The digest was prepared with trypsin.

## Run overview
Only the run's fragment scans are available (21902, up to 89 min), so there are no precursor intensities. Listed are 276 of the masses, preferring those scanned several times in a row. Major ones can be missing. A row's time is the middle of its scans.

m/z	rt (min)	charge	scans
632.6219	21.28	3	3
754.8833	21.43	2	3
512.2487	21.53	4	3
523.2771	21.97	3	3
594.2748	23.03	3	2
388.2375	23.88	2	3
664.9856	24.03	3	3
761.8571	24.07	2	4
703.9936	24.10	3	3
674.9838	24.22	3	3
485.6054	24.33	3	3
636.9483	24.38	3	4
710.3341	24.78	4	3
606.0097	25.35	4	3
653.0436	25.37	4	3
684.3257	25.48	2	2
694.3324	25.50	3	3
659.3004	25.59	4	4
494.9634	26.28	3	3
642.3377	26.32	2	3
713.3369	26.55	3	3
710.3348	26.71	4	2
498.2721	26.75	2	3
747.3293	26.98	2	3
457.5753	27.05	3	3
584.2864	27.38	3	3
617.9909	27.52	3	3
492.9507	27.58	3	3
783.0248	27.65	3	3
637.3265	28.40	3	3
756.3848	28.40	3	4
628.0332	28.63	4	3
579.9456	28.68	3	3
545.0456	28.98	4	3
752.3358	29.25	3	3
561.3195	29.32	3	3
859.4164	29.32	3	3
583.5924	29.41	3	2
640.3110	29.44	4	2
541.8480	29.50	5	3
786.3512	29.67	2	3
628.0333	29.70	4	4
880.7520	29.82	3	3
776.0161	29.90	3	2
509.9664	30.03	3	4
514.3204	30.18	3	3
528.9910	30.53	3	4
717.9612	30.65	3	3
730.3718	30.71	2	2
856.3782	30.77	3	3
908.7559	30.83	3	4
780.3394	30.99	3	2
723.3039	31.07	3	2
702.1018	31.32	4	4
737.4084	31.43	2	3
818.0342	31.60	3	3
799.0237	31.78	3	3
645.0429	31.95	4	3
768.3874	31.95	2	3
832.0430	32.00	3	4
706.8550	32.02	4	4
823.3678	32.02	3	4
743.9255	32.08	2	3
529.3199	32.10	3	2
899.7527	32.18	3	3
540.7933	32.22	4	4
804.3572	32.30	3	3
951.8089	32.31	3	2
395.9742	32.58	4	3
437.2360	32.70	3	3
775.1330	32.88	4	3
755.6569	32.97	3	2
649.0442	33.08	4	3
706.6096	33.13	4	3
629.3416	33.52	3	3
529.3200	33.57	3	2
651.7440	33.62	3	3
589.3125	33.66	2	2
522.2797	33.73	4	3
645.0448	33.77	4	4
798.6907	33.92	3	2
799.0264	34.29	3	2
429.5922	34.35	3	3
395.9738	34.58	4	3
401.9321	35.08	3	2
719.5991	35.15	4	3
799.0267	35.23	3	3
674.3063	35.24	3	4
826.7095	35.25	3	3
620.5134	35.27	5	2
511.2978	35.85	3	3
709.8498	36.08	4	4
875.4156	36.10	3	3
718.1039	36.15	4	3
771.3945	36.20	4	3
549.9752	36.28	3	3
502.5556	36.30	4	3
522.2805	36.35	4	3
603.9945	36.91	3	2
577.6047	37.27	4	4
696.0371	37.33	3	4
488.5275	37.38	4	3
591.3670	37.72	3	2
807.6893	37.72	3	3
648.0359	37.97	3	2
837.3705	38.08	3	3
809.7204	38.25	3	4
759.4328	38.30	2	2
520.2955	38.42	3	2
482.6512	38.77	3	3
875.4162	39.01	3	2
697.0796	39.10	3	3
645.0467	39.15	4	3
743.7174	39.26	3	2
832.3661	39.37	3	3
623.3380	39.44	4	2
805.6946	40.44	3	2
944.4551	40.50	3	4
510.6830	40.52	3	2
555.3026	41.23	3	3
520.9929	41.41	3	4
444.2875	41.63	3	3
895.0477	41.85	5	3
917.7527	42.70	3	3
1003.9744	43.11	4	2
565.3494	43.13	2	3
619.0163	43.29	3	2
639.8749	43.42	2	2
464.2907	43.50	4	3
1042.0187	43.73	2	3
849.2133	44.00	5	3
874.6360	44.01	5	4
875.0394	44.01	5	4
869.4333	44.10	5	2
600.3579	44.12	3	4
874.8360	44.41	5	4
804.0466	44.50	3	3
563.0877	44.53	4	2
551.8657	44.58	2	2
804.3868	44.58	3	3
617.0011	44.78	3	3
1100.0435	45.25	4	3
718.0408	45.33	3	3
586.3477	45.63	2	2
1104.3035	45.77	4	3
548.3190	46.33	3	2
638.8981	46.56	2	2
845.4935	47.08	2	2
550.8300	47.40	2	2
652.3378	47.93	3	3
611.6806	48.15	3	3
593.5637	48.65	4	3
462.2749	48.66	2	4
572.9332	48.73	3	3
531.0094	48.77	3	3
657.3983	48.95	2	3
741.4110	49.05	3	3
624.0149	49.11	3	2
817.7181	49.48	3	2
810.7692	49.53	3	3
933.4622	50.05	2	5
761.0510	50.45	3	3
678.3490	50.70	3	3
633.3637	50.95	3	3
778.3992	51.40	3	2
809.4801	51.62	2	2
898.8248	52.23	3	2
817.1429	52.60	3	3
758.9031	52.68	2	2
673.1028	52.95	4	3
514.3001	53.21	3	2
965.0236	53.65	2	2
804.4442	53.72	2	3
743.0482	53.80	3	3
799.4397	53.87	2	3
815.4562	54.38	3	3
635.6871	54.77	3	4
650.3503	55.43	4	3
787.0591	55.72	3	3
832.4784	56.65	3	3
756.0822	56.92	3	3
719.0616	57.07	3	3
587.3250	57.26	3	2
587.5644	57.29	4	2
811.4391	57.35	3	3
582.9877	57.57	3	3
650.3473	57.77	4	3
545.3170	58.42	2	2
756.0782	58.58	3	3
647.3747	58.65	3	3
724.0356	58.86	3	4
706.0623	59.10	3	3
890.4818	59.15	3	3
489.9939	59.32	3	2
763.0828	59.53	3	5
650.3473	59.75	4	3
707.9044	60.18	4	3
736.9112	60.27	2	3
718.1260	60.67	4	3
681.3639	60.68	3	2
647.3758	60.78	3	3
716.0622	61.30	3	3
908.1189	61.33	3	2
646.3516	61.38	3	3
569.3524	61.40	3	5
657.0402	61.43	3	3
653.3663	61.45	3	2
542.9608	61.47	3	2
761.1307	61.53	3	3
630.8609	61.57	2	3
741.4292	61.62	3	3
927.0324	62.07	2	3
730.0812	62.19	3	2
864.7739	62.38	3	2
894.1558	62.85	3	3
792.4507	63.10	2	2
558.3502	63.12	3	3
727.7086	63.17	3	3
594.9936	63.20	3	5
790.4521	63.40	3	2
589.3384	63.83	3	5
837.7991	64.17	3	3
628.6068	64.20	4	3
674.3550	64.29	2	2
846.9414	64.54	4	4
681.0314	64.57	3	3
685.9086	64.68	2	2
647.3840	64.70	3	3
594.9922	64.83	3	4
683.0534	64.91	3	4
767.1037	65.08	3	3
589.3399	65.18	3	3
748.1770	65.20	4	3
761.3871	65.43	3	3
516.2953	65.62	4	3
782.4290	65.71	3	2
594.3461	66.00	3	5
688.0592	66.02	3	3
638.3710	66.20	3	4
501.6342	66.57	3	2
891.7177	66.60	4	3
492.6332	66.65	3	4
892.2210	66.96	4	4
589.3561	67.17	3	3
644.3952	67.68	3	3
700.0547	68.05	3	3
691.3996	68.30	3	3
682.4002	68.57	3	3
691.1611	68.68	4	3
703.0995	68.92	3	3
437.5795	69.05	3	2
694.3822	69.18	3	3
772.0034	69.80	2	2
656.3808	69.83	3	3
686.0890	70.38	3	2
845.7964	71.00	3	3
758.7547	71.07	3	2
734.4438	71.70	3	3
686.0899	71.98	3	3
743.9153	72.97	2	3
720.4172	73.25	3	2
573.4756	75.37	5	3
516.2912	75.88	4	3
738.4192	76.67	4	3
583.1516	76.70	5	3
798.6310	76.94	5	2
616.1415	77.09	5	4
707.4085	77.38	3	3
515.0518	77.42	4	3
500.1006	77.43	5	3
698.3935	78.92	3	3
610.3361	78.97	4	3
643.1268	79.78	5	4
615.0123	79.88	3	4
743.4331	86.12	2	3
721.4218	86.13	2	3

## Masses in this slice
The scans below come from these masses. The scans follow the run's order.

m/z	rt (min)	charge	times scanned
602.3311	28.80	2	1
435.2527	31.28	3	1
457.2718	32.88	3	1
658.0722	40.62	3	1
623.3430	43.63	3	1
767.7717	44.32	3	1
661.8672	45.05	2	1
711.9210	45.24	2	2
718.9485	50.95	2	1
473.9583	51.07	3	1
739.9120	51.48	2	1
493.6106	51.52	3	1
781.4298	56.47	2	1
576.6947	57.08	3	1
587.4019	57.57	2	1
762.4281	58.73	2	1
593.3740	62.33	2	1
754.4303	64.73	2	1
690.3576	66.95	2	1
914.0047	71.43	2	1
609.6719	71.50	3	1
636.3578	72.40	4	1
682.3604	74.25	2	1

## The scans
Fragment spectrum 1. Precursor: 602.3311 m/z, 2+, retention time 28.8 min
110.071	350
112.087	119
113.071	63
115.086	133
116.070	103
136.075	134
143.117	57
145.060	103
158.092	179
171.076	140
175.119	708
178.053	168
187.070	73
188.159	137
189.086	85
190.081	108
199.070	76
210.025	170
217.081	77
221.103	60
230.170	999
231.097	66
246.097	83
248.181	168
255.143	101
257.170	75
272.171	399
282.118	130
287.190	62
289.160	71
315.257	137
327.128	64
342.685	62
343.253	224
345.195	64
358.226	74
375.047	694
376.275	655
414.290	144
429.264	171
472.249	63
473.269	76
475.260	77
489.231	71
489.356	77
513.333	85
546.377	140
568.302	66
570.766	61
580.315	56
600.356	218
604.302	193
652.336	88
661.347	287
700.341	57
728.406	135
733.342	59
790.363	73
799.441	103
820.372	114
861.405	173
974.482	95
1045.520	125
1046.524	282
Proposed sequence: [TMT6plex]-LAGEQATER, almost certain
Peaks accounted for: [(112.087, "imm(R-NH3)"), (158.092, "y1-NH3+"), (175.119, "y1+"), (230.170, "cleaved tag"), (315.257, "a1+"), (343.253, "b1+"), (414.290, "b2+"), (600.356, "b4+"), (604.302, "y5+"), (728.406, "b5+"), (733.342, "y6+"), (790.363, "y7+"), (799.441, "b6+"), (861.405, "y8+")]

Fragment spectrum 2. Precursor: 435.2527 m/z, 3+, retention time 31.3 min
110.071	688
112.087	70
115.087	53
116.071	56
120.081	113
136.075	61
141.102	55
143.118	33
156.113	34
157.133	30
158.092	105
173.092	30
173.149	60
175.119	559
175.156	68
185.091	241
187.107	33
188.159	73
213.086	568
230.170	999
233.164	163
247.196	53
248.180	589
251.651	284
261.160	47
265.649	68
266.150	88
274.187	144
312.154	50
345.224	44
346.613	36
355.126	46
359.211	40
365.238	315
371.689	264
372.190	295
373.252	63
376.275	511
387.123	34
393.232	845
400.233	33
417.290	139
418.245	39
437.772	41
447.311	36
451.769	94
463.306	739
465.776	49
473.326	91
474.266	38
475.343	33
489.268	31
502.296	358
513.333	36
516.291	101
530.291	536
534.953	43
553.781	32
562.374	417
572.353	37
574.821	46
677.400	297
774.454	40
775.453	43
Proposed sequence: [TMT6plex]-YHPDVSK[TMT6plex], almost certain
Peaks accounted for: [(110.071, "imm(H)"), (136.075, "imm(Y)"), (185.091, "int(PD-CO)"), (187.107, "int(VS)"), (213.086, "int(PD)"), (230.170, "cleaved tag"), (265.649, "b2++"), (312.154, "int(PDV)"), (365.238, "a1+"), (371.689, "b4++"), (376.275, "y1+"), (393.232, "b1+"), (463.306, "y2+"), (502.296, "a2+"), (530.291, "b2+"), (562.374, "y3+"), (677.400, "y4+"), (774.454, "y5+")]

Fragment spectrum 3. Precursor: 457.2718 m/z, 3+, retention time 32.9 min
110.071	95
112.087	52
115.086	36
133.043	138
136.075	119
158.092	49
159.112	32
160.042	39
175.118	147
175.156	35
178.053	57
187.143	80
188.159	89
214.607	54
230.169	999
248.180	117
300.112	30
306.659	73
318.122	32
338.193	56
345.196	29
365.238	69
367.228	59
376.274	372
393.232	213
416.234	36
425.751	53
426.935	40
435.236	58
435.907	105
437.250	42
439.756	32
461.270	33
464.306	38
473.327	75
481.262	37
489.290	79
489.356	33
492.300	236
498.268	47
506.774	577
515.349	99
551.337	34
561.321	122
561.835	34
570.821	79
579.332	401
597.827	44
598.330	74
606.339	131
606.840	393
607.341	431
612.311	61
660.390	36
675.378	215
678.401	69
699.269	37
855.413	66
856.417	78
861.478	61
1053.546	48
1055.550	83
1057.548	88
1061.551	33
Proposed sequence: [TMT6plex]-YVSVC[Carbamidomethyl]RK[TMT6plex], almost certain
Peaks accounted for: [(112.087, "imm(R-NH3)"), (133.043, "imm(C(cam))"), (136.075, "imm(Y)"), (230.169, "cleaved tag"), (338.193, "y3-NH3++"), (365.238, "a1+"), (376.274, "y1+"), (393.232, "b1+"), (439.756, "y5++"), (464.306, "a2+"), (489.290, "y6++"), (492.300, "b2+"), (515.349, "y2-NH3+"), (551.337, "a3+"), (561.321, "b3-H2O+"), (579.332, "b3+"), (660.390, "b4-H2O+"), (675.378, "y3-NH3+"), (678.401, "b4+"), (861.478, "y5-NH3+")]

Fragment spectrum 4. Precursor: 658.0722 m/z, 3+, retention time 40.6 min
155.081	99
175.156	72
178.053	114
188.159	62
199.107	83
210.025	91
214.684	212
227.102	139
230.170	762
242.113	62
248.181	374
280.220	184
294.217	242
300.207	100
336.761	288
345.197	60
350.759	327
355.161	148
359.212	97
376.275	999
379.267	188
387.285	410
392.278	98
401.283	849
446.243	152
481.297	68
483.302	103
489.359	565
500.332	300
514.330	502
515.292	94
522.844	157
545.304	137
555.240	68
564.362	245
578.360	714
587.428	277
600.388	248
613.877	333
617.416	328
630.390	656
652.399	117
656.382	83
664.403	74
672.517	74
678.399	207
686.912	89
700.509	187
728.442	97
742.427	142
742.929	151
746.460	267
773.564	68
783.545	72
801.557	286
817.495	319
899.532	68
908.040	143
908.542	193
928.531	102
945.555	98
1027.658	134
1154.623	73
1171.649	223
Proposed sequence: [TMT6plex]-K[TMT6plex]LTPEQAEQIK[TMT6plex], almost certain
Peaks accounted for: [(199.107, "int(TP)"), (227.102, "int(PE)"), (230.170, "cleaved tag"), (294.217, "b1++"), (350.759, "b2++"), (355.161, "int(PEQ)"), (376.275, "y1+"), (392.278, "b3-H2O++"), (401.283, "b3++"), (489.359, "y2+"), (514.330, "b5++"), (555.240, "int(PEQAE)"), (578.360, "b6++"), (587.428, "b1+"), (600.388, "y3-NH3+"), (613.877, "b7++"), (617.416, "y3+"), (652.399, "prec-NH3+++"), (672.517, "a2+"), (678.399, "b8++"), (700.509, "b2+"), (728.442, "y4-H2O+"), (742.427, "b9++"), (742.929, "b9++ isotope"), (746.460, "y4+"), (773.564, "a3+"), (783.545, "b3-H2O+"), (801.557, "b3+"), (817.495, "y5+"), (928.531, "y6-NH3+"), (945.555, "y6+"), (1027.658, "b5+"), (1154.623, "y8-NH3+"), (1171.649, "y8+")]

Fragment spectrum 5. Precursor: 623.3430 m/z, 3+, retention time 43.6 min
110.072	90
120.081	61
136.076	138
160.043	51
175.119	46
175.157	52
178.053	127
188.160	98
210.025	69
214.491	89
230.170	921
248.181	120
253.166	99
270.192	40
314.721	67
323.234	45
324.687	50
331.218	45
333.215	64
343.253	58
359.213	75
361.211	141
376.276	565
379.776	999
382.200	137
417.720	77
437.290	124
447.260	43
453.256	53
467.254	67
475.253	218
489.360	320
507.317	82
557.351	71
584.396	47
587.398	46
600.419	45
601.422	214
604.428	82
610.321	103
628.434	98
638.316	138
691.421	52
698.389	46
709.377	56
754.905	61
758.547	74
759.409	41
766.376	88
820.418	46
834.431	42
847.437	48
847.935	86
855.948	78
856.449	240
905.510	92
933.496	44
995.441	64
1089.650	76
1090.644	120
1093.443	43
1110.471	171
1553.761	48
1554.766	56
Proposed sequence: [TMT6plex]-MNYQNDDLRIK[TMT6plex], almost certain
Peaks accounted for: [(136.076, "imm(Y)"), (230.170, "cleaved tag"), (270.192, "int(LR)"), (314.721, "y3-NH3++"), (323.234, "y3++"), (333.215, "a1+"), (361.211, "b1+"), (376.276, "y1+"), (379.776, "y4++"), (437.290, "y5++"), (447.260, "a2+"), (475.253, "b2+"), (489.360, "y2+"), (610.321, "a3+"), (628.434, "y3-NH3+"), (638.316, "b3+"), (758.547, "y4+"), (766.376, "b4+"), (995.441, "b6+"), (1093.443, "b7-NH3+"), (1110.471, "b7+")]

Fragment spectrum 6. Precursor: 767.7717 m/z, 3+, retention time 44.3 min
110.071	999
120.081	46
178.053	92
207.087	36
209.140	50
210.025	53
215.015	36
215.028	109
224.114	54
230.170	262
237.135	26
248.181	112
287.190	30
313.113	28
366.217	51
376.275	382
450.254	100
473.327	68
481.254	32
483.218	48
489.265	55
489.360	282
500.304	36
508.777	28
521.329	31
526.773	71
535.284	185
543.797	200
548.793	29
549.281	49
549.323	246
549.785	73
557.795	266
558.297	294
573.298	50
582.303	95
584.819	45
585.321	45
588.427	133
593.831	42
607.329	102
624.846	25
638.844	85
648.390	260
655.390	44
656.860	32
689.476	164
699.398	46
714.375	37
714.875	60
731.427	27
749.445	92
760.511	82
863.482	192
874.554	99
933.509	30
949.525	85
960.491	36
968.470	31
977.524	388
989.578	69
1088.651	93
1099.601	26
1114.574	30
Proposed sequence: [TMT6plex]-GYVVTNNHVVDNATVIK[TMT6plex], almost certain
Peaks accounted for: [(110.071, "imm(H)"), (209.140, "int(HV-CO)"), (230.170, "cleaved tag"), (237.135, "int(HV)"), (287.190, "b1+"), (376.275, "y1+"), (450.254, "b2+"), (489.360, "y2+"), (521.329, "a3+"), (548.793, "b8-H2O++"), (549.281, "b8-NH3++"), (549.323, "b3+"), (557.795, "b8++"), (558.297, "b8++ isotope"), (588.427, "y3+"), (607.329, "b9++"), (648.390, "b4+"), (656.860, "b10++"), (689.476, "y4+"), (714.375, "b11++"), (714.875, "b11++ isotope"), (731.427, "b5-H2O+"), (749.445, "b5+"), (760.511, "y5+"), (863.482, "b6+"), (874.554, "y6+"), (949.525, "a7+"), (960.491, "b7-NH3+"), (977.524, "b7+"), (989.578, "y7+"), (1088.651, "y8+"), (1114.574, "b8+")]

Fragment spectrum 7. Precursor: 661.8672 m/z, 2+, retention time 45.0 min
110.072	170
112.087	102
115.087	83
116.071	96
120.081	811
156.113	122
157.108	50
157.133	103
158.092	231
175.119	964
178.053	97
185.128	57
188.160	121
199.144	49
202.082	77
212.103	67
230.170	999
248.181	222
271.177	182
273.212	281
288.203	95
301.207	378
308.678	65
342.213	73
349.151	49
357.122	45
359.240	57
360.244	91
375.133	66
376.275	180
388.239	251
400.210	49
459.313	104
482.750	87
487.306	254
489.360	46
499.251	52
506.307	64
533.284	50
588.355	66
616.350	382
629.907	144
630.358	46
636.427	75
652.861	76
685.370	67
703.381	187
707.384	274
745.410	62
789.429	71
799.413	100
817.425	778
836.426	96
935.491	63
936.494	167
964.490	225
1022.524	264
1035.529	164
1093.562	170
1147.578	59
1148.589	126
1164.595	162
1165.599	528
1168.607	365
Proposed sequence: [TMT6plex]-ASVESNFALR, almost certain
Peaks accounted for: [(112.087, "imm(R-NH3)"), (120.081, "imm(F)"), (157.108, "y1-H2O+"), (157.133, "int(AL-CO)"), (158.092, "y1-NH3+"), (175.119, "y1+"), (185.128, "int(AL)"), (202.082, "int(SN)"), (230.170, "cleaved tag"), (271.177, "y2-NH3+"), (273.212, "a1+"), (288.203, "y2+"), (301.207, "b1+"), (342.213, "y3-NH3+"), (349.151, "int(SNF)"), (359.240, "y3+"), (360.244, "a2+"), (388.239, "b2+"), (459.313, "a3+"), (487.306, "b3+"), (506.307, "y4+"), (588.355, "a4+"), (616.350, "b4+"), (652.861, "prec-H2O++"), (685.370, "b5-H2O+"), (703.381, "b5+"), (707.384, "y6+"), (789.429, "a6+"), (799.413, "b6-H2O+"), (817.425, "b6+"), (836.426, "y7+"), (935.491, "y8+"), (936.494, "a7+"), (964.490, "b7+"), (1022.524, "y9+"), (1035.529, "b8+")]

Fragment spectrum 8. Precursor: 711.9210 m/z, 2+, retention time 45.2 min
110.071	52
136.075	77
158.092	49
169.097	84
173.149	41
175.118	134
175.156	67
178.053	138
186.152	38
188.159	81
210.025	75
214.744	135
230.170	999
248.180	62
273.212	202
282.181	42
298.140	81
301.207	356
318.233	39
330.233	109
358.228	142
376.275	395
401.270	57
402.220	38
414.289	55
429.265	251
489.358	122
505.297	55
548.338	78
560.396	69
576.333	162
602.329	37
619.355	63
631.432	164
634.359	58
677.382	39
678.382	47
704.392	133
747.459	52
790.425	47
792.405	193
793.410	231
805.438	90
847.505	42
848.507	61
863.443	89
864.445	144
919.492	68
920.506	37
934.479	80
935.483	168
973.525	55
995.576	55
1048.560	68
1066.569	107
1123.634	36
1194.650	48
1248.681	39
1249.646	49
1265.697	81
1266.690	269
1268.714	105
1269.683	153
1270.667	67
Proposed sequence: [TMT6plex]-AQFTDAAIK[TMT6plex], almost certain
Peaks accounted for: [(230.170, "cleaved tag"), (273.212, "a1+"), (301.207, "b1+"), (376.275, "y1+"), (401.270, "a2+"), (429.265, "b2+"), (489.358, "y2+"), (548.338, "a3+"), (560.396, "y3+"), (576.333, "b3+"), (631.432, "y4+"), (677.382, "b4+"), (792.405, "b5+"), (847.505, "y6+"), (863.443, "b6+"), (934.479, "b7+")]

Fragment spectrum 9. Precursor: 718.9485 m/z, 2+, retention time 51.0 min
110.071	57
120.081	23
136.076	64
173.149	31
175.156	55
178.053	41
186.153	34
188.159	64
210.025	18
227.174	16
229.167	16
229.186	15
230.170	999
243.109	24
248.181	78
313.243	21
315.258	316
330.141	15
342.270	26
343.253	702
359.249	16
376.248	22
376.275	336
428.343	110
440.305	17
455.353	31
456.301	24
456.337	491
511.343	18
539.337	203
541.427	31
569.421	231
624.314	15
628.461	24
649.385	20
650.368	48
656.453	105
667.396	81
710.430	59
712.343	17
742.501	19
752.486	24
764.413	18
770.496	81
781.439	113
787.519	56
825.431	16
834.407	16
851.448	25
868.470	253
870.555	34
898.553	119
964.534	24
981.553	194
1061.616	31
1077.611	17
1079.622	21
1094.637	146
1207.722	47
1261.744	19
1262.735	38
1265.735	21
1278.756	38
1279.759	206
Proposed sequence: [TMT6plex]-LILSNQYK[TMT6plex], almost certain
Peaks accounted for: [(136.076, "imm(Y)"), (227.174, "int(IL)"), (230.170, "cleaved tag"), (243.109, "int(NQ)"), (315.258, "a1+"), (330.141, "int(SNQ)"), (343.253, "b1+"), (359.249, "y1-NH3+"), (376.275, "y1+"), (428.343, "a2+"), (456.337, "b2+"), (539.337, "y2+"), (541.427, "a3+"), (569.421, "b3+"), (628.461, "a4+"), (649.385, "y3-H2O+"), (650.368, "y3-NH3+"), (656.453, "b4+"), (667.396, "y3+"), (710.430, "prec-NH3++"), (742.501, "a5+"), (752.486, "b5-H2O+"), (764.413, "y4-NH3+"), (770.496, "b5+"), (781.439, "y4+"), (851.448, "y5-NH3+"), (868.470, "y5+"), (870.555, "a6+"), (898.553, "b6+"), (964.534, "y6-NH3+"), (981.553, "y6+"), (1061.616, "b7+"), (1077.611, "y7-NH3+"), (1094.637, "y7+")]

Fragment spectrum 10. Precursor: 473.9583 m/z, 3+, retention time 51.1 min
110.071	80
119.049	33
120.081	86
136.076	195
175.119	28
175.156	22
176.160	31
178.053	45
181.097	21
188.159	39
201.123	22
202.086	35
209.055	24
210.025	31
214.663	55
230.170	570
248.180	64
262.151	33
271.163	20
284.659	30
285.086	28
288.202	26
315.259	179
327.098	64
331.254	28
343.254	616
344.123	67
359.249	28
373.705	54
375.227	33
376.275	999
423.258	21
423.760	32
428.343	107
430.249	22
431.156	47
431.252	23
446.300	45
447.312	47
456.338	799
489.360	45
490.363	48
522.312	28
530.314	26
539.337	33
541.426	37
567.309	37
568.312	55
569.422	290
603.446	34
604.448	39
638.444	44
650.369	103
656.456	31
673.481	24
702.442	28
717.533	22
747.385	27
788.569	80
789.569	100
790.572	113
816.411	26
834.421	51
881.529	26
Compared with scan 9, the neutral mass is about 17.03 Da lighter. Shared peaks include scan 9's b1+, b2+, b3+, b4+, y1+ and y2+. Shifted by that mass: scan 9's b6+ to 881.529.
Proposed sequence: [TMT6plex]-LILSN[Ammonia-loss]QYK[TMT6plex], about even; or [TMT6plex]-LILSNQ[Ammonia-loss]YK[TMT6plex], less likely
Peaks accounted for (top candidate): [(136.076, "imm(Y)"), (201.123, "int(LS)"), (230.170, "cleaved tag"), (315.259, "a1+"), (343.254, "b1+"), (359.249, "y1-NH3+"), (376.275, "y1+"), (428.343, "a2+"), (456.338, "b2+"), (522.312, "y2-NH3+"), (539.337, "y2+"), (541.426, "a3+"), (569.422, "b3+"), (638.444, "b4-H2O+"), (650.369, "y3-NH3+"), (656.456, "b4+"), (747.385, "y4-NH3+"), (834.421, "y5-NH3+"), (881.529, "b6+")]

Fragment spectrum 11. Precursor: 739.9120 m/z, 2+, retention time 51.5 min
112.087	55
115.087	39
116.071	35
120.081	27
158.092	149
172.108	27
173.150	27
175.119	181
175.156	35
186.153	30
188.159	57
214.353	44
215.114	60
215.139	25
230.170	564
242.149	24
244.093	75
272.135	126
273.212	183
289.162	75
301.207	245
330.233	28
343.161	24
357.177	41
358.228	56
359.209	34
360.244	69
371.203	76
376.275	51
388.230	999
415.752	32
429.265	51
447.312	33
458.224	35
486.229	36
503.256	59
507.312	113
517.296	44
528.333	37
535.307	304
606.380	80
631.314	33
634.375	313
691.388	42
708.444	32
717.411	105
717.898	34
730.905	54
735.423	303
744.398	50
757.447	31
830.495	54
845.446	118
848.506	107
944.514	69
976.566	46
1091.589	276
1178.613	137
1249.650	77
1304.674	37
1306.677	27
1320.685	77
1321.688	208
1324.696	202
Proposed sequence: [TMT6plex]-ASFVTLQDVGGR, almost certain
Peaks accounted for: [(112.087, "imm(R-NH3)"), (120.081, "imm(F)"), (158.092, "y1-NH3+"), (175.119, "y1+"), (215.114, "y2-NH3+"), (215.139, "int(TL)"), (230.170, "cleaved tag"), (242.149, "int(LQ)"), (244.093, "int(QD)"), (272.135, "y3-NH3+"), (273.212, "a1+"), (289.162, "y3+"), (301.207, "b1+"), (343.161, "int(QDV)"), (357.177, "int(LQD)"), (360.244, "a2+"), (371.203, "y4-NH3+"), (388.230, "y4+"), (458.224, "int(TLQD)"), (486.229, "y5-NH3+"), (503.256, "y5+"), (507.312, "a3+"), (517.296, "b3-H2O+"), (535.307, "b3+"), (606.380, "a4+"), (631.314, "y6+"), (634.375, "b4+"), (717.411, "b5-H2O+"), (730.905, "prec-H2O++"), (735.423, "b5+"), (744.398, "y7+"), (830.495, "b6-H2O+"), (845.446, "y8+"), (848.506, "b6+"), (944.514, "y9+"), (976.566, "b7+"), (1091.589, "b8+"), (1178.613, "y11+")]

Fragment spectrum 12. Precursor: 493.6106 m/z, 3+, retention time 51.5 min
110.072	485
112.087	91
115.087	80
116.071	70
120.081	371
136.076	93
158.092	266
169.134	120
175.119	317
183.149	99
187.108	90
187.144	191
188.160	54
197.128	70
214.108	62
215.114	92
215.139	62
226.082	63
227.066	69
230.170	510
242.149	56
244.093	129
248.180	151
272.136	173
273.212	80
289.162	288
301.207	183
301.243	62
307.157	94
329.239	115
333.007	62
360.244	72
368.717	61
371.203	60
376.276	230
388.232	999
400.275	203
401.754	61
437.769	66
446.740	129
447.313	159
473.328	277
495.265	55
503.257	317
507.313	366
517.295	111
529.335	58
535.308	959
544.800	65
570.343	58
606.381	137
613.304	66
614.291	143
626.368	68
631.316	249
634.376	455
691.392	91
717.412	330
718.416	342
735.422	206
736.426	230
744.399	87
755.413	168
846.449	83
The same neutral mass as scan 11, in a different charge state and at about the same time. The peaks in common include scan 11's b3+, b4+, b5+, y1+, y3+, y5+, y6+ and y7+.
Proposed sequence: [TMT6plex]-ASFVTLQDVGGR, almost certain
Peaks accounted for: [(112.087, "imm(R-NH3)"), (120.081, "imm(F)"), (158.092, "y1-NH3+"), (175.119, "y1+"), (187.144, "int(TL-CO)"), (197.128, "int(TL-H2O)"), (215.114, "y2-NH3+"), (215.139, "int(TL)"), (230.170, "cleaved tag"), (242.149, "int(LQ)"), (244.093, "int(QD)"), (272.136, "y3-NH3+"), (273.212, "a1+"), (289.162, "y3+"), (301.207, "b1+"), (307.157, "y6-H2O++"), (360.244, "a2+"), (371.203, "y4-NH3+"), (503.257, "y5+"), (507.313, "a3+"), (517.295, "b3-H2O+"), (535.308, "b3+"), (606.381, "a4+"), (613.304, "y6-H2O+"), (614.291, "y6-NH3+"), (631.316, "y6+"), (634.376, "b4+"), (717.412, "b5-H2O+"), (735.422, "b5+"), (744.399, "y7+")]

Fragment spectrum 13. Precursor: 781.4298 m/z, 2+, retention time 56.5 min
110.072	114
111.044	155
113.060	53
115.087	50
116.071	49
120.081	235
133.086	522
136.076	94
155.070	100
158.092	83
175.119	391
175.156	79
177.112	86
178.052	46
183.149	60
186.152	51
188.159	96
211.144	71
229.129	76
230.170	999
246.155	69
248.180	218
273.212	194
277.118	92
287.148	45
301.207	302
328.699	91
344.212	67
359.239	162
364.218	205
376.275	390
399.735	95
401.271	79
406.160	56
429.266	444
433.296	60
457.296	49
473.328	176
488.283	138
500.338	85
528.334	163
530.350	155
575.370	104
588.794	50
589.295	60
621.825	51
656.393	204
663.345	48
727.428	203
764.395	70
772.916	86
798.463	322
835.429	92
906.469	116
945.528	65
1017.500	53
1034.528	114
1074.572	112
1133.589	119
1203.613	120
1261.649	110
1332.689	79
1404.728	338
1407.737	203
Proposed sequence: [TMT6plex]-AQVQAAFEEIAR, almost certain
Peaks accounted for: [(120.081, "imm(F)"), (158.092, "y1-NH3+"), (175.119, "y1+"), (229.129, "y2-NH3+"), (230.170, "cleaved tag"), (246.155, "y2+"), (273.212, "a1+"), (277.118, "int(FE)"), (301.207, "b1+"), (359.239, "y3+"), (401.271, "a2+"), (406.160, "int(FEE)"), (429.266, "b2+"), (488.283, "y4+"), (500.338, "a3+"), (528.334, "b3+"), (656.393, "b4+"), (727.428, "b5+"), (764.395, "y6+"), (772.916, "prec-NH3++"), (798.463, "b6+"), (835.429, "y7+"), (906.469, "y8+"), (945.528, "b7+"), (1017.500, "y9-NH3+"), (1034.528, "y9+"), (1074.572, "b8+"), (1133.589, "y10+"), (1203.613, "b9+"), (1261.649, "y11+")]

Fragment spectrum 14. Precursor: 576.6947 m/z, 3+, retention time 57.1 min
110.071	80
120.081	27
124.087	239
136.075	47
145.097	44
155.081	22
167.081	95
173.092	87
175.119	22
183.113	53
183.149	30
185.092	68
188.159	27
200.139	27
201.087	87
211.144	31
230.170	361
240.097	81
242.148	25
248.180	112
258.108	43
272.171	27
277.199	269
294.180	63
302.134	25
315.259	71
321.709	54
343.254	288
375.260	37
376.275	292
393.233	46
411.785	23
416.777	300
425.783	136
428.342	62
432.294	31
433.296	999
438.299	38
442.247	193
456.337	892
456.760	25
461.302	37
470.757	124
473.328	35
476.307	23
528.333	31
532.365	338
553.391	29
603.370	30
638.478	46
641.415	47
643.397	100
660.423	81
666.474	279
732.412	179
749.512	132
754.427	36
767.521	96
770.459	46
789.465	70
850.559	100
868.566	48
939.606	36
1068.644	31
Proposed sequence: [TMT6plex]-LIPLTTAEQVGK[TMT6plex], almost certain
Peaks accounted for: [(145.097, "int(TA-CO)"), (155.081, "int(TA-H2O)"), (173.092, "int(TA)"), (183.149, "int(IP-CO)"), (201.087, "int(AE)"), (211.144, "int(IP)"), (230.170, "cleaved tag"), (240.097, "int(EQ-H2O)"), (258.108, "int(EQ)"), (302.134, "int(TAE)"), (315.259, "a1+"), (343.254, "b1+"), (376.275, "y1+"), (428.342, "a2+"), (433.296, "y2+"), (456.337, "b2+"), (532.365, "y3+"), (553.391, "b3+"), (638.478, "a4+"), (643.397, "y4-NH3+"), (660.423, "y4+"), (666.474, "b4+"), (749.512, "b5-H2O+"), (767.521, "b5+"), (789.465, "y5+"), (850.559, "b6-H2O+"), (868.566, "b6+"), (939.606, "b7+"), (1068.644, "b8+")]

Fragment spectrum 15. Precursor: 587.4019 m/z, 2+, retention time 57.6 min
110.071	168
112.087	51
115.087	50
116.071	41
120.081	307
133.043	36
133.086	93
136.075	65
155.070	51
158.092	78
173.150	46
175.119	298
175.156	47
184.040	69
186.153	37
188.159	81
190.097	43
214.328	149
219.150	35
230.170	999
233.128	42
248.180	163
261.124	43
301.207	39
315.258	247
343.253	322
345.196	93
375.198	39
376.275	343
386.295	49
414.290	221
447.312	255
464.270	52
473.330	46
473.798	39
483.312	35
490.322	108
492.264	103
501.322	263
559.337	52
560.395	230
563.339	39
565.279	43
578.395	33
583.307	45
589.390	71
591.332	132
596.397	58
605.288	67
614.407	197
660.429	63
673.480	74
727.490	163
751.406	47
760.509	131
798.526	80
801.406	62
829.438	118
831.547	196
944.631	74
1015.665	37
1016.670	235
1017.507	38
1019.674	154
Proposed sequence: [TMT6plex]-LASILAK[TMT6plex], less likely; or [TMT6plex]-LASLLAK[TMT6plex], less likely; or [TMT6plex]-IASLLAK[TMT6plex], less likely
Peaks accounted for (top candidate): [(230.170, "cleaved tag"), (315.258, "a1+"), (343.253, "b1+"), (376.275, "y1+"), (386.295, "a2+"), (414.290, "b2+"), (447.312, "y2+"), (473.330, "a3+"), (483.312, "b3-H2O+"), (501.322, "b3+"), (560.395, "y3+"), (578.395, "prec-H2O++"), (596.397, "b4-H2O+"), (614.407, "b4+"), (673.480, "y4+"), (727.490, "b5+"), (760.509, "y5+"), (798.526, "b6+"), (831.547, "y6+")]

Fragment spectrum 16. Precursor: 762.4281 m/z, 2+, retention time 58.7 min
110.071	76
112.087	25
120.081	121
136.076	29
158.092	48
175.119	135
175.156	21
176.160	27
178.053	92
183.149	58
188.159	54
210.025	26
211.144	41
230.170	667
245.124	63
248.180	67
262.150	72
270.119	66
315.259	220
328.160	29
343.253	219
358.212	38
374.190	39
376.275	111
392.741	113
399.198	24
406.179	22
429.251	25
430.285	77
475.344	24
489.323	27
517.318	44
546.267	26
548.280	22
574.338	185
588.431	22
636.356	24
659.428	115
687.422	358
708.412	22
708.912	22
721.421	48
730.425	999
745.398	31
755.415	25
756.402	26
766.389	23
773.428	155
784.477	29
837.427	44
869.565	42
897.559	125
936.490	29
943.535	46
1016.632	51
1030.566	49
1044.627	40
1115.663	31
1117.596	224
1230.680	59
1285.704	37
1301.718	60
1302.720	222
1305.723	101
Proposed sequence: [TMT6plex]-ISSGLPIFAM[Oxidation]SR, almost certain
Peaks accounted for: [(112.087, "imm(R-NH3)"), (120.081, "imm(F)"), (158.092, "y1-NH3+"), (175.119, "y1+"), (230.170, "cleaved tag"), (245.124, "y2-NH3+"), (262.150, "y2+"), (315.259, "a1+"), (343.253, "b1+"), (358.212, "int(PIF)"), (429.251, "int(PIFA)"), (430.285, "b2+"), (489.323, "a3+"), (517.318, "b3+"), (574.338, "b4+"), (659.428, "a5+"), (687.422, "b5+"), (730.425, "prec-CH4SO++"), (773.428, "y7-CH4SO+"), (784.477, "b6+"), (837.427, "y7+"), (869.565, "a7+"), (897.559, "b7+"), (943.535, "y9-CH4SO+"), (1016.632, "a8+"), (1030.566, "y10-CH4SO+"), (1044.627, "b8+"), (1115.663, "b9+"), (1117.596, "y11-CH4SO+")]

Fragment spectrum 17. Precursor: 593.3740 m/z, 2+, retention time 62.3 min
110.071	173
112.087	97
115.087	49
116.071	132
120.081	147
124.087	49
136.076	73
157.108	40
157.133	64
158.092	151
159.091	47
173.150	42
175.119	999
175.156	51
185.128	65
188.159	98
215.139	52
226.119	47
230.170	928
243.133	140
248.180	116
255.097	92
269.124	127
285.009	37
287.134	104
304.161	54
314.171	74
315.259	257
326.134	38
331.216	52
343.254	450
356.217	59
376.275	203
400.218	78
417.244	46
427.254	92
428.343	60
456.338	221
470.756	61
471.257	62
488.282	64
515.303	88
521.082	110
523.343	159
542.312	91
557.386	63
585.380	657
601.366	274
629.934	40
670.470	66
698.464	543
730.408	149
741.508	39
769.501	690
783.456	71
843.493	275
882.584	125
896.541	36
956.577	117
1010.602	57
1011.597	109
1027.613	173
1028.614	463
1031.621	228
Proposed sequence: [TMT6plex]-LIELALER, almost certain
Peaks accounted for: [(112.087, "imm(R-NH3)"), (157.108, "y1-H2O+"), (157.133, "int(LA-CO)"), (158.092, "y1-NH3+"), (175.119, "y1+"), (185.128, "int(LA)"), (215.139, "int(IE-CO)"), (230.170, "cleaved tag"), (243.133, "int(IE)"), (287.134, "y2-NH3+"), (304.161, "y2+"), (314.171, "int(ELA)"), (315.259, "a1+"), (343.254, "b1+"), (356.217, "int(IEL)"), (400.218, "y3-NH3+"), (417.244, "y3+"), (427.254, "int(IELA)"), (428.343, "a2+"), (456.338, "b2+"), (471.257, "y4-NH3+"), (488.282, "y4+"), (557.386, "a3+"), (585.380, "b3+"), (601.366, "y5+"), (670.470, "a4+"), (698.464, "b4+"), (730.408, "y6+"), (741.508, "a5+"), (769.501, "b5+"), (843.493, "y7+"), (882.584, "b6+")]

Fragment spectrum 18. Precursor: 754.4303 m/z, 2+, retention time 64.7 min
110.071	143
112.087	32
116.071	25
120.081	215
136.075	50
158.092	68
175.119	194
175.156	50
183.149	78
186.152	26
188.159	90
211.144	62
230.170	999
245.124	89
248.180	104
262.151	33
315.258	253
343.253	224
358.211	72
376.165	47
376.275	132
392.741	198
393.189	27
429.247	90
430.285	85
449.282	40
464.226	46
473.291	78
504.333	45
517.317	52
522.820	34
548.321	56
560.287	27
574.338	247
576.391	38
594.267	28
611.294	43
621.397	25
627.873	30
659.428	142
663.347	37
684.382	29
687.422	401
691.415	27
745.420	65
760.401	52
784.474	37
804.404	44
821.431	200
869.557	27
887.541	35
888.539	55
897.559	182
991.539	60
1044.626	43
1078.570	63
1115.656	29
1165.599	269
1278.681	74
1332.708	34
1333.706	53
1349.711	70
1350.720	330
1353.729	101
Relative to scan 16, the neutral mass is about 16.00 Da lighter. Recurring here: that scan's b4+, b5+, b6+, b7+, b8+, b9+, y1+ and y2+. Shifted by that mass: scan 16's y7+ to 821.431.
Proposed sequence: [TMT6plex]-ISSGLPIFAMSR, almost certain
Peaks accounted for: [(112.087, "imm(R-NH3)"), (120.081, "imm(F)"), (158.092, "y1-NH3+"), (175.119, "y1+"), (183.149, "int(LP-CO)"), (211.144, "int(LP)"), (230.170, "cleaved tag"), (245.124, "y2-NH3+"), (262.151, "y2+"), (315.258, "a1+"), (343.253, "b1+"), (358.211, "int(PIF)"), (376.165, "y3-NH3+"), (393.189, "y3+"), (429.247, "int(PIFA)"), (430.285, "b2+"), (464.226, "y4+"), (517.317, "b3+"), (560.287, "int(PIFAM)"), (574.338, "b4+"), (594.267, "y5-NH3+"), (611.294, "y5+"), (659.428, "a5+"), (687.422, "b5+"), (745.420, "prec-H2O++"), (784.474, "b6+"), (804.404, "y7-NH3+"), (821.431, "y7+"), (869.557, "a7+"), (897.559, "b7+"), (991.539, "y9+"), (1044.626, "b8+"), (1078.570, "y10+"), (1115.656, "b9+"), (1165.599, "y11+")]

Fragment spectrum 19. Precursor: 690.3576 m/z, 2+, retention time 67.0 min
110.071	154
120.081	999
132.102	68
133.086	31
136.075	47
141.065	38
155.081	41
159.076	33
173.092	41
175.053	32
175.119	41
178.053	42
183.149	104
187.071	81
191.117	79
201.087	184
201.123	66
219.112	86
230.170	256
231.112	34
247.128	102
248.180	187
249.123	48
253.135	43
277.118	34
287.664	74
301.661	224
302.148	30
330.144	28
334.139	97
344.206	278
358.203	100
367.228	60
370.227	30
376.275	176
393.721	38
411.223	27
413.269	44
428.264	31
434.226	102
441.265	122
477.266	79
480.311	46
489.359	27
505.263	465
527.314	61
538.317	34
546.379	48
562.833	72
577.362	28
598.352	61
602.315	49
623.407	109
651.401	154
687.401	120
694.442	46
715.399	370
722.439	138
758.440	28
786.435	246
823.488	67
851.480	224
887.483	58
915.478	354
Proposed sequence: [TMT6plex]-GM[Oxidation]APIAEFADL, almost certain
Peaks accounted for: [(120.081, "imm(F)"), (132.102, "y1+"), (230.170, "cleaved tag"), (247.128, "y2+"), (334.139, "int(FAD)"), (370.227, "b2-CH4SO+"), (411.223, "int(PIAE)"), (434.226, "b2+"), (441.265, "b3-CH4SO+"), (477.266, "a3+"), (505.263, "b3+"), (538.317, "b4-CH4SO+"), (602.315, "b4+"), (651.401, "b5-CH4SO+"), (687.401, "a5+"), (715.399, "b5+"), (722.439, "b6-CH4SO+"), (758.440, "a6+"), (786.435, "b6+"), (851.480, "b7-CH4SO+"), (887.483, "a7+"), (915.478, "b7+")]

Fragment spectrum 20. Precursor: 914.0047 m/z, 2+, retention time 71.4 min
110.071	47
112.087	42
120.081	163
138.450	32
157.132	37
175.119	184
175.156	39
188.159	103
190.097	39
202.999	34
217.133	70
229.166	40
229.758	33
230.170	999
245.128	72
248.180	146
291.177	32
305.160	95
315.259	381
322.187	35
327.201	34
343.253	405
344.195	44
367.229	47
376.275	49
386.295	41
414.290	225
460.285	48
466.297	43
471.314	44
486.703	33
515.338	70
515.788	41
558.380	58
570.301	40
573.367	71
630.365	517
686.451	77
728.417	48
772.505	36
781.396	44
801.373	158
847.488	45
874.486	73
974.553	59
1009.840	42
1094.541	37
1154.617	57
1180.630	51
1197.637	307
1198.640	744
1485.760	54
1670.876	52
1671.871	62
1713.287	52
Proposed sequence: [TMT6plex]-IATDPFVGNLTFFR, almost certain
Peaks accounted for: [(112.087, "imm(R-NH3)"), (120.081, "imm(F)"), (175.119, "y1+"), (217.133, "int(PF-CO)"), (230.170, "cleaved tag"), (245.128, "int(PF)"), (305.160, "y2-NH3+"), (315.259, "a1+"), (322.187, "y2+"), (343.253, "b1+"), (344.195, "int(PFV)"), (386.295, "a2+"), (414.290, "b2+"), (515.338, "b3+"), (570.301, "y4+"), (630.365, "b4+"), (874.486, "b6+"), (1197.637, "y10+")]

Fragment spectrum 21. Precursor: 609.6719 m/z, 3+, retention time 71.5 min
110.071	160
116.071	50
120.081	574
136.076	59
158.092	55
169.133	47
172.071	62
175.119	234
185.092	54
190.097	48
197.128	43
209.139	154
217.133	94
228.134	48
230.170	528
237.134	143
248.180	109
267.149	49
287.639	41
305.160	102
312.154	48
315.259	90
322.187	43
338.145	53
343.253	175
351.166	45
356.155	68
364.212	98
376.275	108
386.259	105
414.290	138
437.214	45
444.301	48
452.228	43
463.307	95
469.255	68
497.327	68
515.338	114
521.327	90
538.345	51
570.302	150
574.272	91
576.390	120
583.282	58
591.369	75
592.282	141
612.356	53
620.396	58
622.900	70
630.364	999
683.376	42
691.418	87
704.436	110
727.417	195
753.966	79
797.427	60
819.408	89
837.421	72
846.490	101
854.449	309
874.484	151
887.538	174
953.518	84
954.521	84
The same neutral mass as scan 20, at another charge and at about the same time. Recurring here: that scan's b1+, b2+, b3+, b4+, b6+, y1+, y2+ and y4+.
Proposed sequence: [TMT6plex]-IATDPFVGNLTFFR, almost certain
Peaks accounted for: [(120.081, "imm(F)"), (158.092, "y1-NH3+"), (172.071, "int(GN)"), (175.119, "y1+"), (228.134, "int(NL)"), (230.170, "cleaved tag"), (305.160, "y2-NH3+"), (315.259, "a1+"), (322.187, "y2+"), (343.253, "b1+"), (414.290, "b2+"), (452.228, "y3-NH3+"), (469.255, "y3+"), (497.327, "b3-H2O+"), (515.338, "b3+"), (570.302, "y4+"), (612.356, "b4-H2O+"), (630.364, "b4+"), (727.417, "b5+"), (797.427, "y6+"), (837.421, "y7-NH3+"), (846.490, "a6+"), (854.449, "y7+"), (874.484, "b6+"), (953.518, "y8+"), (954.521, "y8+ isotope")]

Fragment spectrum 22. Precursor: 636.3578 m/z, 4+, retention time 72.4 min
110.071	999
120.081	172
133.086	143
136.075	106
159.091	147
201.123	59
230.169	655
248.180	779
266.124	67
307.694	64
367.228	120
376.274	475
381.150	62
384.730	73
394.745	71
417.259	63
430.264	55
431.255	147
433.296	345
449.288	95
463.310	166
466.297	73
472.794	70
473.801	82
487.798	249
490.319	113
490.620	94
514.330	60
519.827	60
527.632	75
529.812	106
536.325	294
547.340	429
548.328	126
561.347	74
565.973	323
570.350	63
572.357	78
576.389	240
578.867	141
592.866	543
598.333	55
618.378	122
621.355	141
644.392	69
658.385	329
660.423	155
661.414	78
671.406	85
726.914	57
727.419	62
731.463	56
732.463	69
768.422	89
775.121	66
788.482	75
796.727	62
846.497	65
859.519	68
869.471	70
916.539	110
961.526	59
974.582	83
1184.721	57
Proposed sequence: not identified
Part of the spectrum fits: [TMT6plex]-AVFALGAGVDSILSK[TMT6plex] [z=3] - y1+ 376.274, y2+ 463.310, y3+ 576.389, b4+ 618.378, b5+ 731.463, b6+ 788.482, b7+ 859.519, b8+ 916.539

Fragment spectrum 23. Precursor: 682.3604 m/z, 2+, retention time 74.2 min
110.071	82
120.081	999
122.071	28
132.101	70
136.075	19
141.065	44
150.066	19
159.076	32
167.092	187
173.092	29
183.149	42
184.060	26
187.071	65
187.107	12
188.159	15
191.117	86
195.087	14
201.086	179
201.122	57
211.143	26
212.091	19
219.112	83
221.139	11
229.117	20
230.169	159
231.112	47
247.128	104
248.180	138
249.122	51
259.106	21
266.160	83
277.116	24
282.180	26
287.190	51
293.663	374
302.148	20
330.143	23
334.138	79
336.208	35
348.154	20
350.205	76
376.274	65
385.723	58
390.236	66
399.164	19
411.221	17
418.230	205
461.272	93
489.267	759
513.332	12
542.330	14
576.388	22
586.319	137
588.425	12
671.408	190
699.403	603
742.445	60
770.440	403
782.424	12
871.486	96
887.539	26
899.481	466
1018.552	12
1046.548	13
Compared with scan 19, the neutral mass is about 15.99 Da lighter. Shared peaks include scan 19's y1+ and y2+. Shifted by that mass: scan 19's b2+ to 418.230, b3+ to 489.267, b4+ to 586.319, b5+ to 699.403, b6+ to 770.440.
Proposed sequence: [TMT6plex]-GMAPIAEFADL, almost certain
Peaks accounted for: [(120.081, "imm(F)"), (132.101, "y1+"), (159.076, "int(AD-CO)"), (173.092, "int(AE-CO)"), (183.149, "int(PI-CO)"), (187.071, "int(AD)"), (191.117, "int(FA-CO)"), (201.086, "int(AE)"), (211.143, "int(PI)"), (219.112, "int(FA)"), (229.117, "y2-H2O+"), (230.169, "cleaved tag"), (247.128, "y2+"), (249.122, "int(EF-CO)"), (259.106, "int(EF-H2O)"), (277.116, "int(EF)"), (282.180, "int(API)"), (287.190, "b1+"), (330.143, "int(AEF-H2O)"), (334.138, "int(FAD)"), (348.154, "int(AEF)"), (390.236, "a2+"), (411.221, "int(PIAE)"), (418.230, "b2+"), (461.272, "a3+"), (489.267, "b3+"), (586.319, "b4+"), (671.408, "a5+"), (699.403, "b5+"), (742.445, "a6+"), (770.440, "b6+"), (871.486, "a7+"), (899.481, "b7+"), (1018.552, "a8+"), (1046.548, "b8+")]

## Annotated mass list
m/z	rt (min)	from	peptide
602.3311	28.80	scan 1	[TMT6plex]-LAGEQATER
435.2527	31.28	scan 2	[TMT6plex]-YHPDVSK[TMT6plex]
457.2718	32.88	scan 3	[TMT6plex]-YVSVC[Carbamidomethyl]RK[TMT6plex]
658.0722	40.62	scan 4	[TMT6plex]-K[TMT6plex]LTPEQAEQIK[TMT6plex]
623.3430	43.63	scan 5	[TMT6plex]-MNYQNDDLRIK[TMT6plex]
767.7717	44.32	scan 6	[TMT6plex]-GYVVTNNHVVDNATVIK[TMT6plex]
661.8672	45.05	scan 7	[TMT6plex]-ASVESNFALR
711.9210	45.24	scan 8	[TMT6plex]-AQFTDAAIK[TMT6plex]
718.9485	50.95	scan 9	[TMT6plex]-LILSNQYK[TMT6plex]
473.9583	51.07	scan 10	[TMT6plex]-LILSN[Ammonia-loss]QYK[TMT6plex] (uncertain)
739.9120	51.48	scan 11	[TMT6plex]-ASFVTLQDVGGR
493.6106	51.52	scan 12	[TMT6plex]-ASFVTLQDVGGR
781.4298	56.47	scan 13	[TMT6plex]-AQVQAAFEEIAR
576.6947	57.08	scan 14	[TMT6plex]-LIPLTTAEQVGK[TMT6plex]
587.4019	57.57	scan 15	[TMT6plex]-LASILAK[TMT6plex] (I or L uncertain)
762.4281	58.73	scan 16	[TMT6plex]-ISSGLPIFAM[Oxidation]SR
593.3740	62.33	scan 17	[TMT6plex]-LIELALER
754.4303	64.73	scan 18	[TMT6plex]-ISSGLPIFAMSR
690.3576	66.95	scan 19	[TMT6plex]-GM[Oxidation]APIAEFADL
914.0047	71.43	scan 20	[TMT6plex]-IATDPFVGNLTFFR
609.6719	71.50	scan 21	[TMT6plex]-IATDPFVGNLTFFR
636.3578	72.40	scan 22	unlabelled
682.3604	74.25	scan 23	[TMT6plex]-GMAPIAEFADL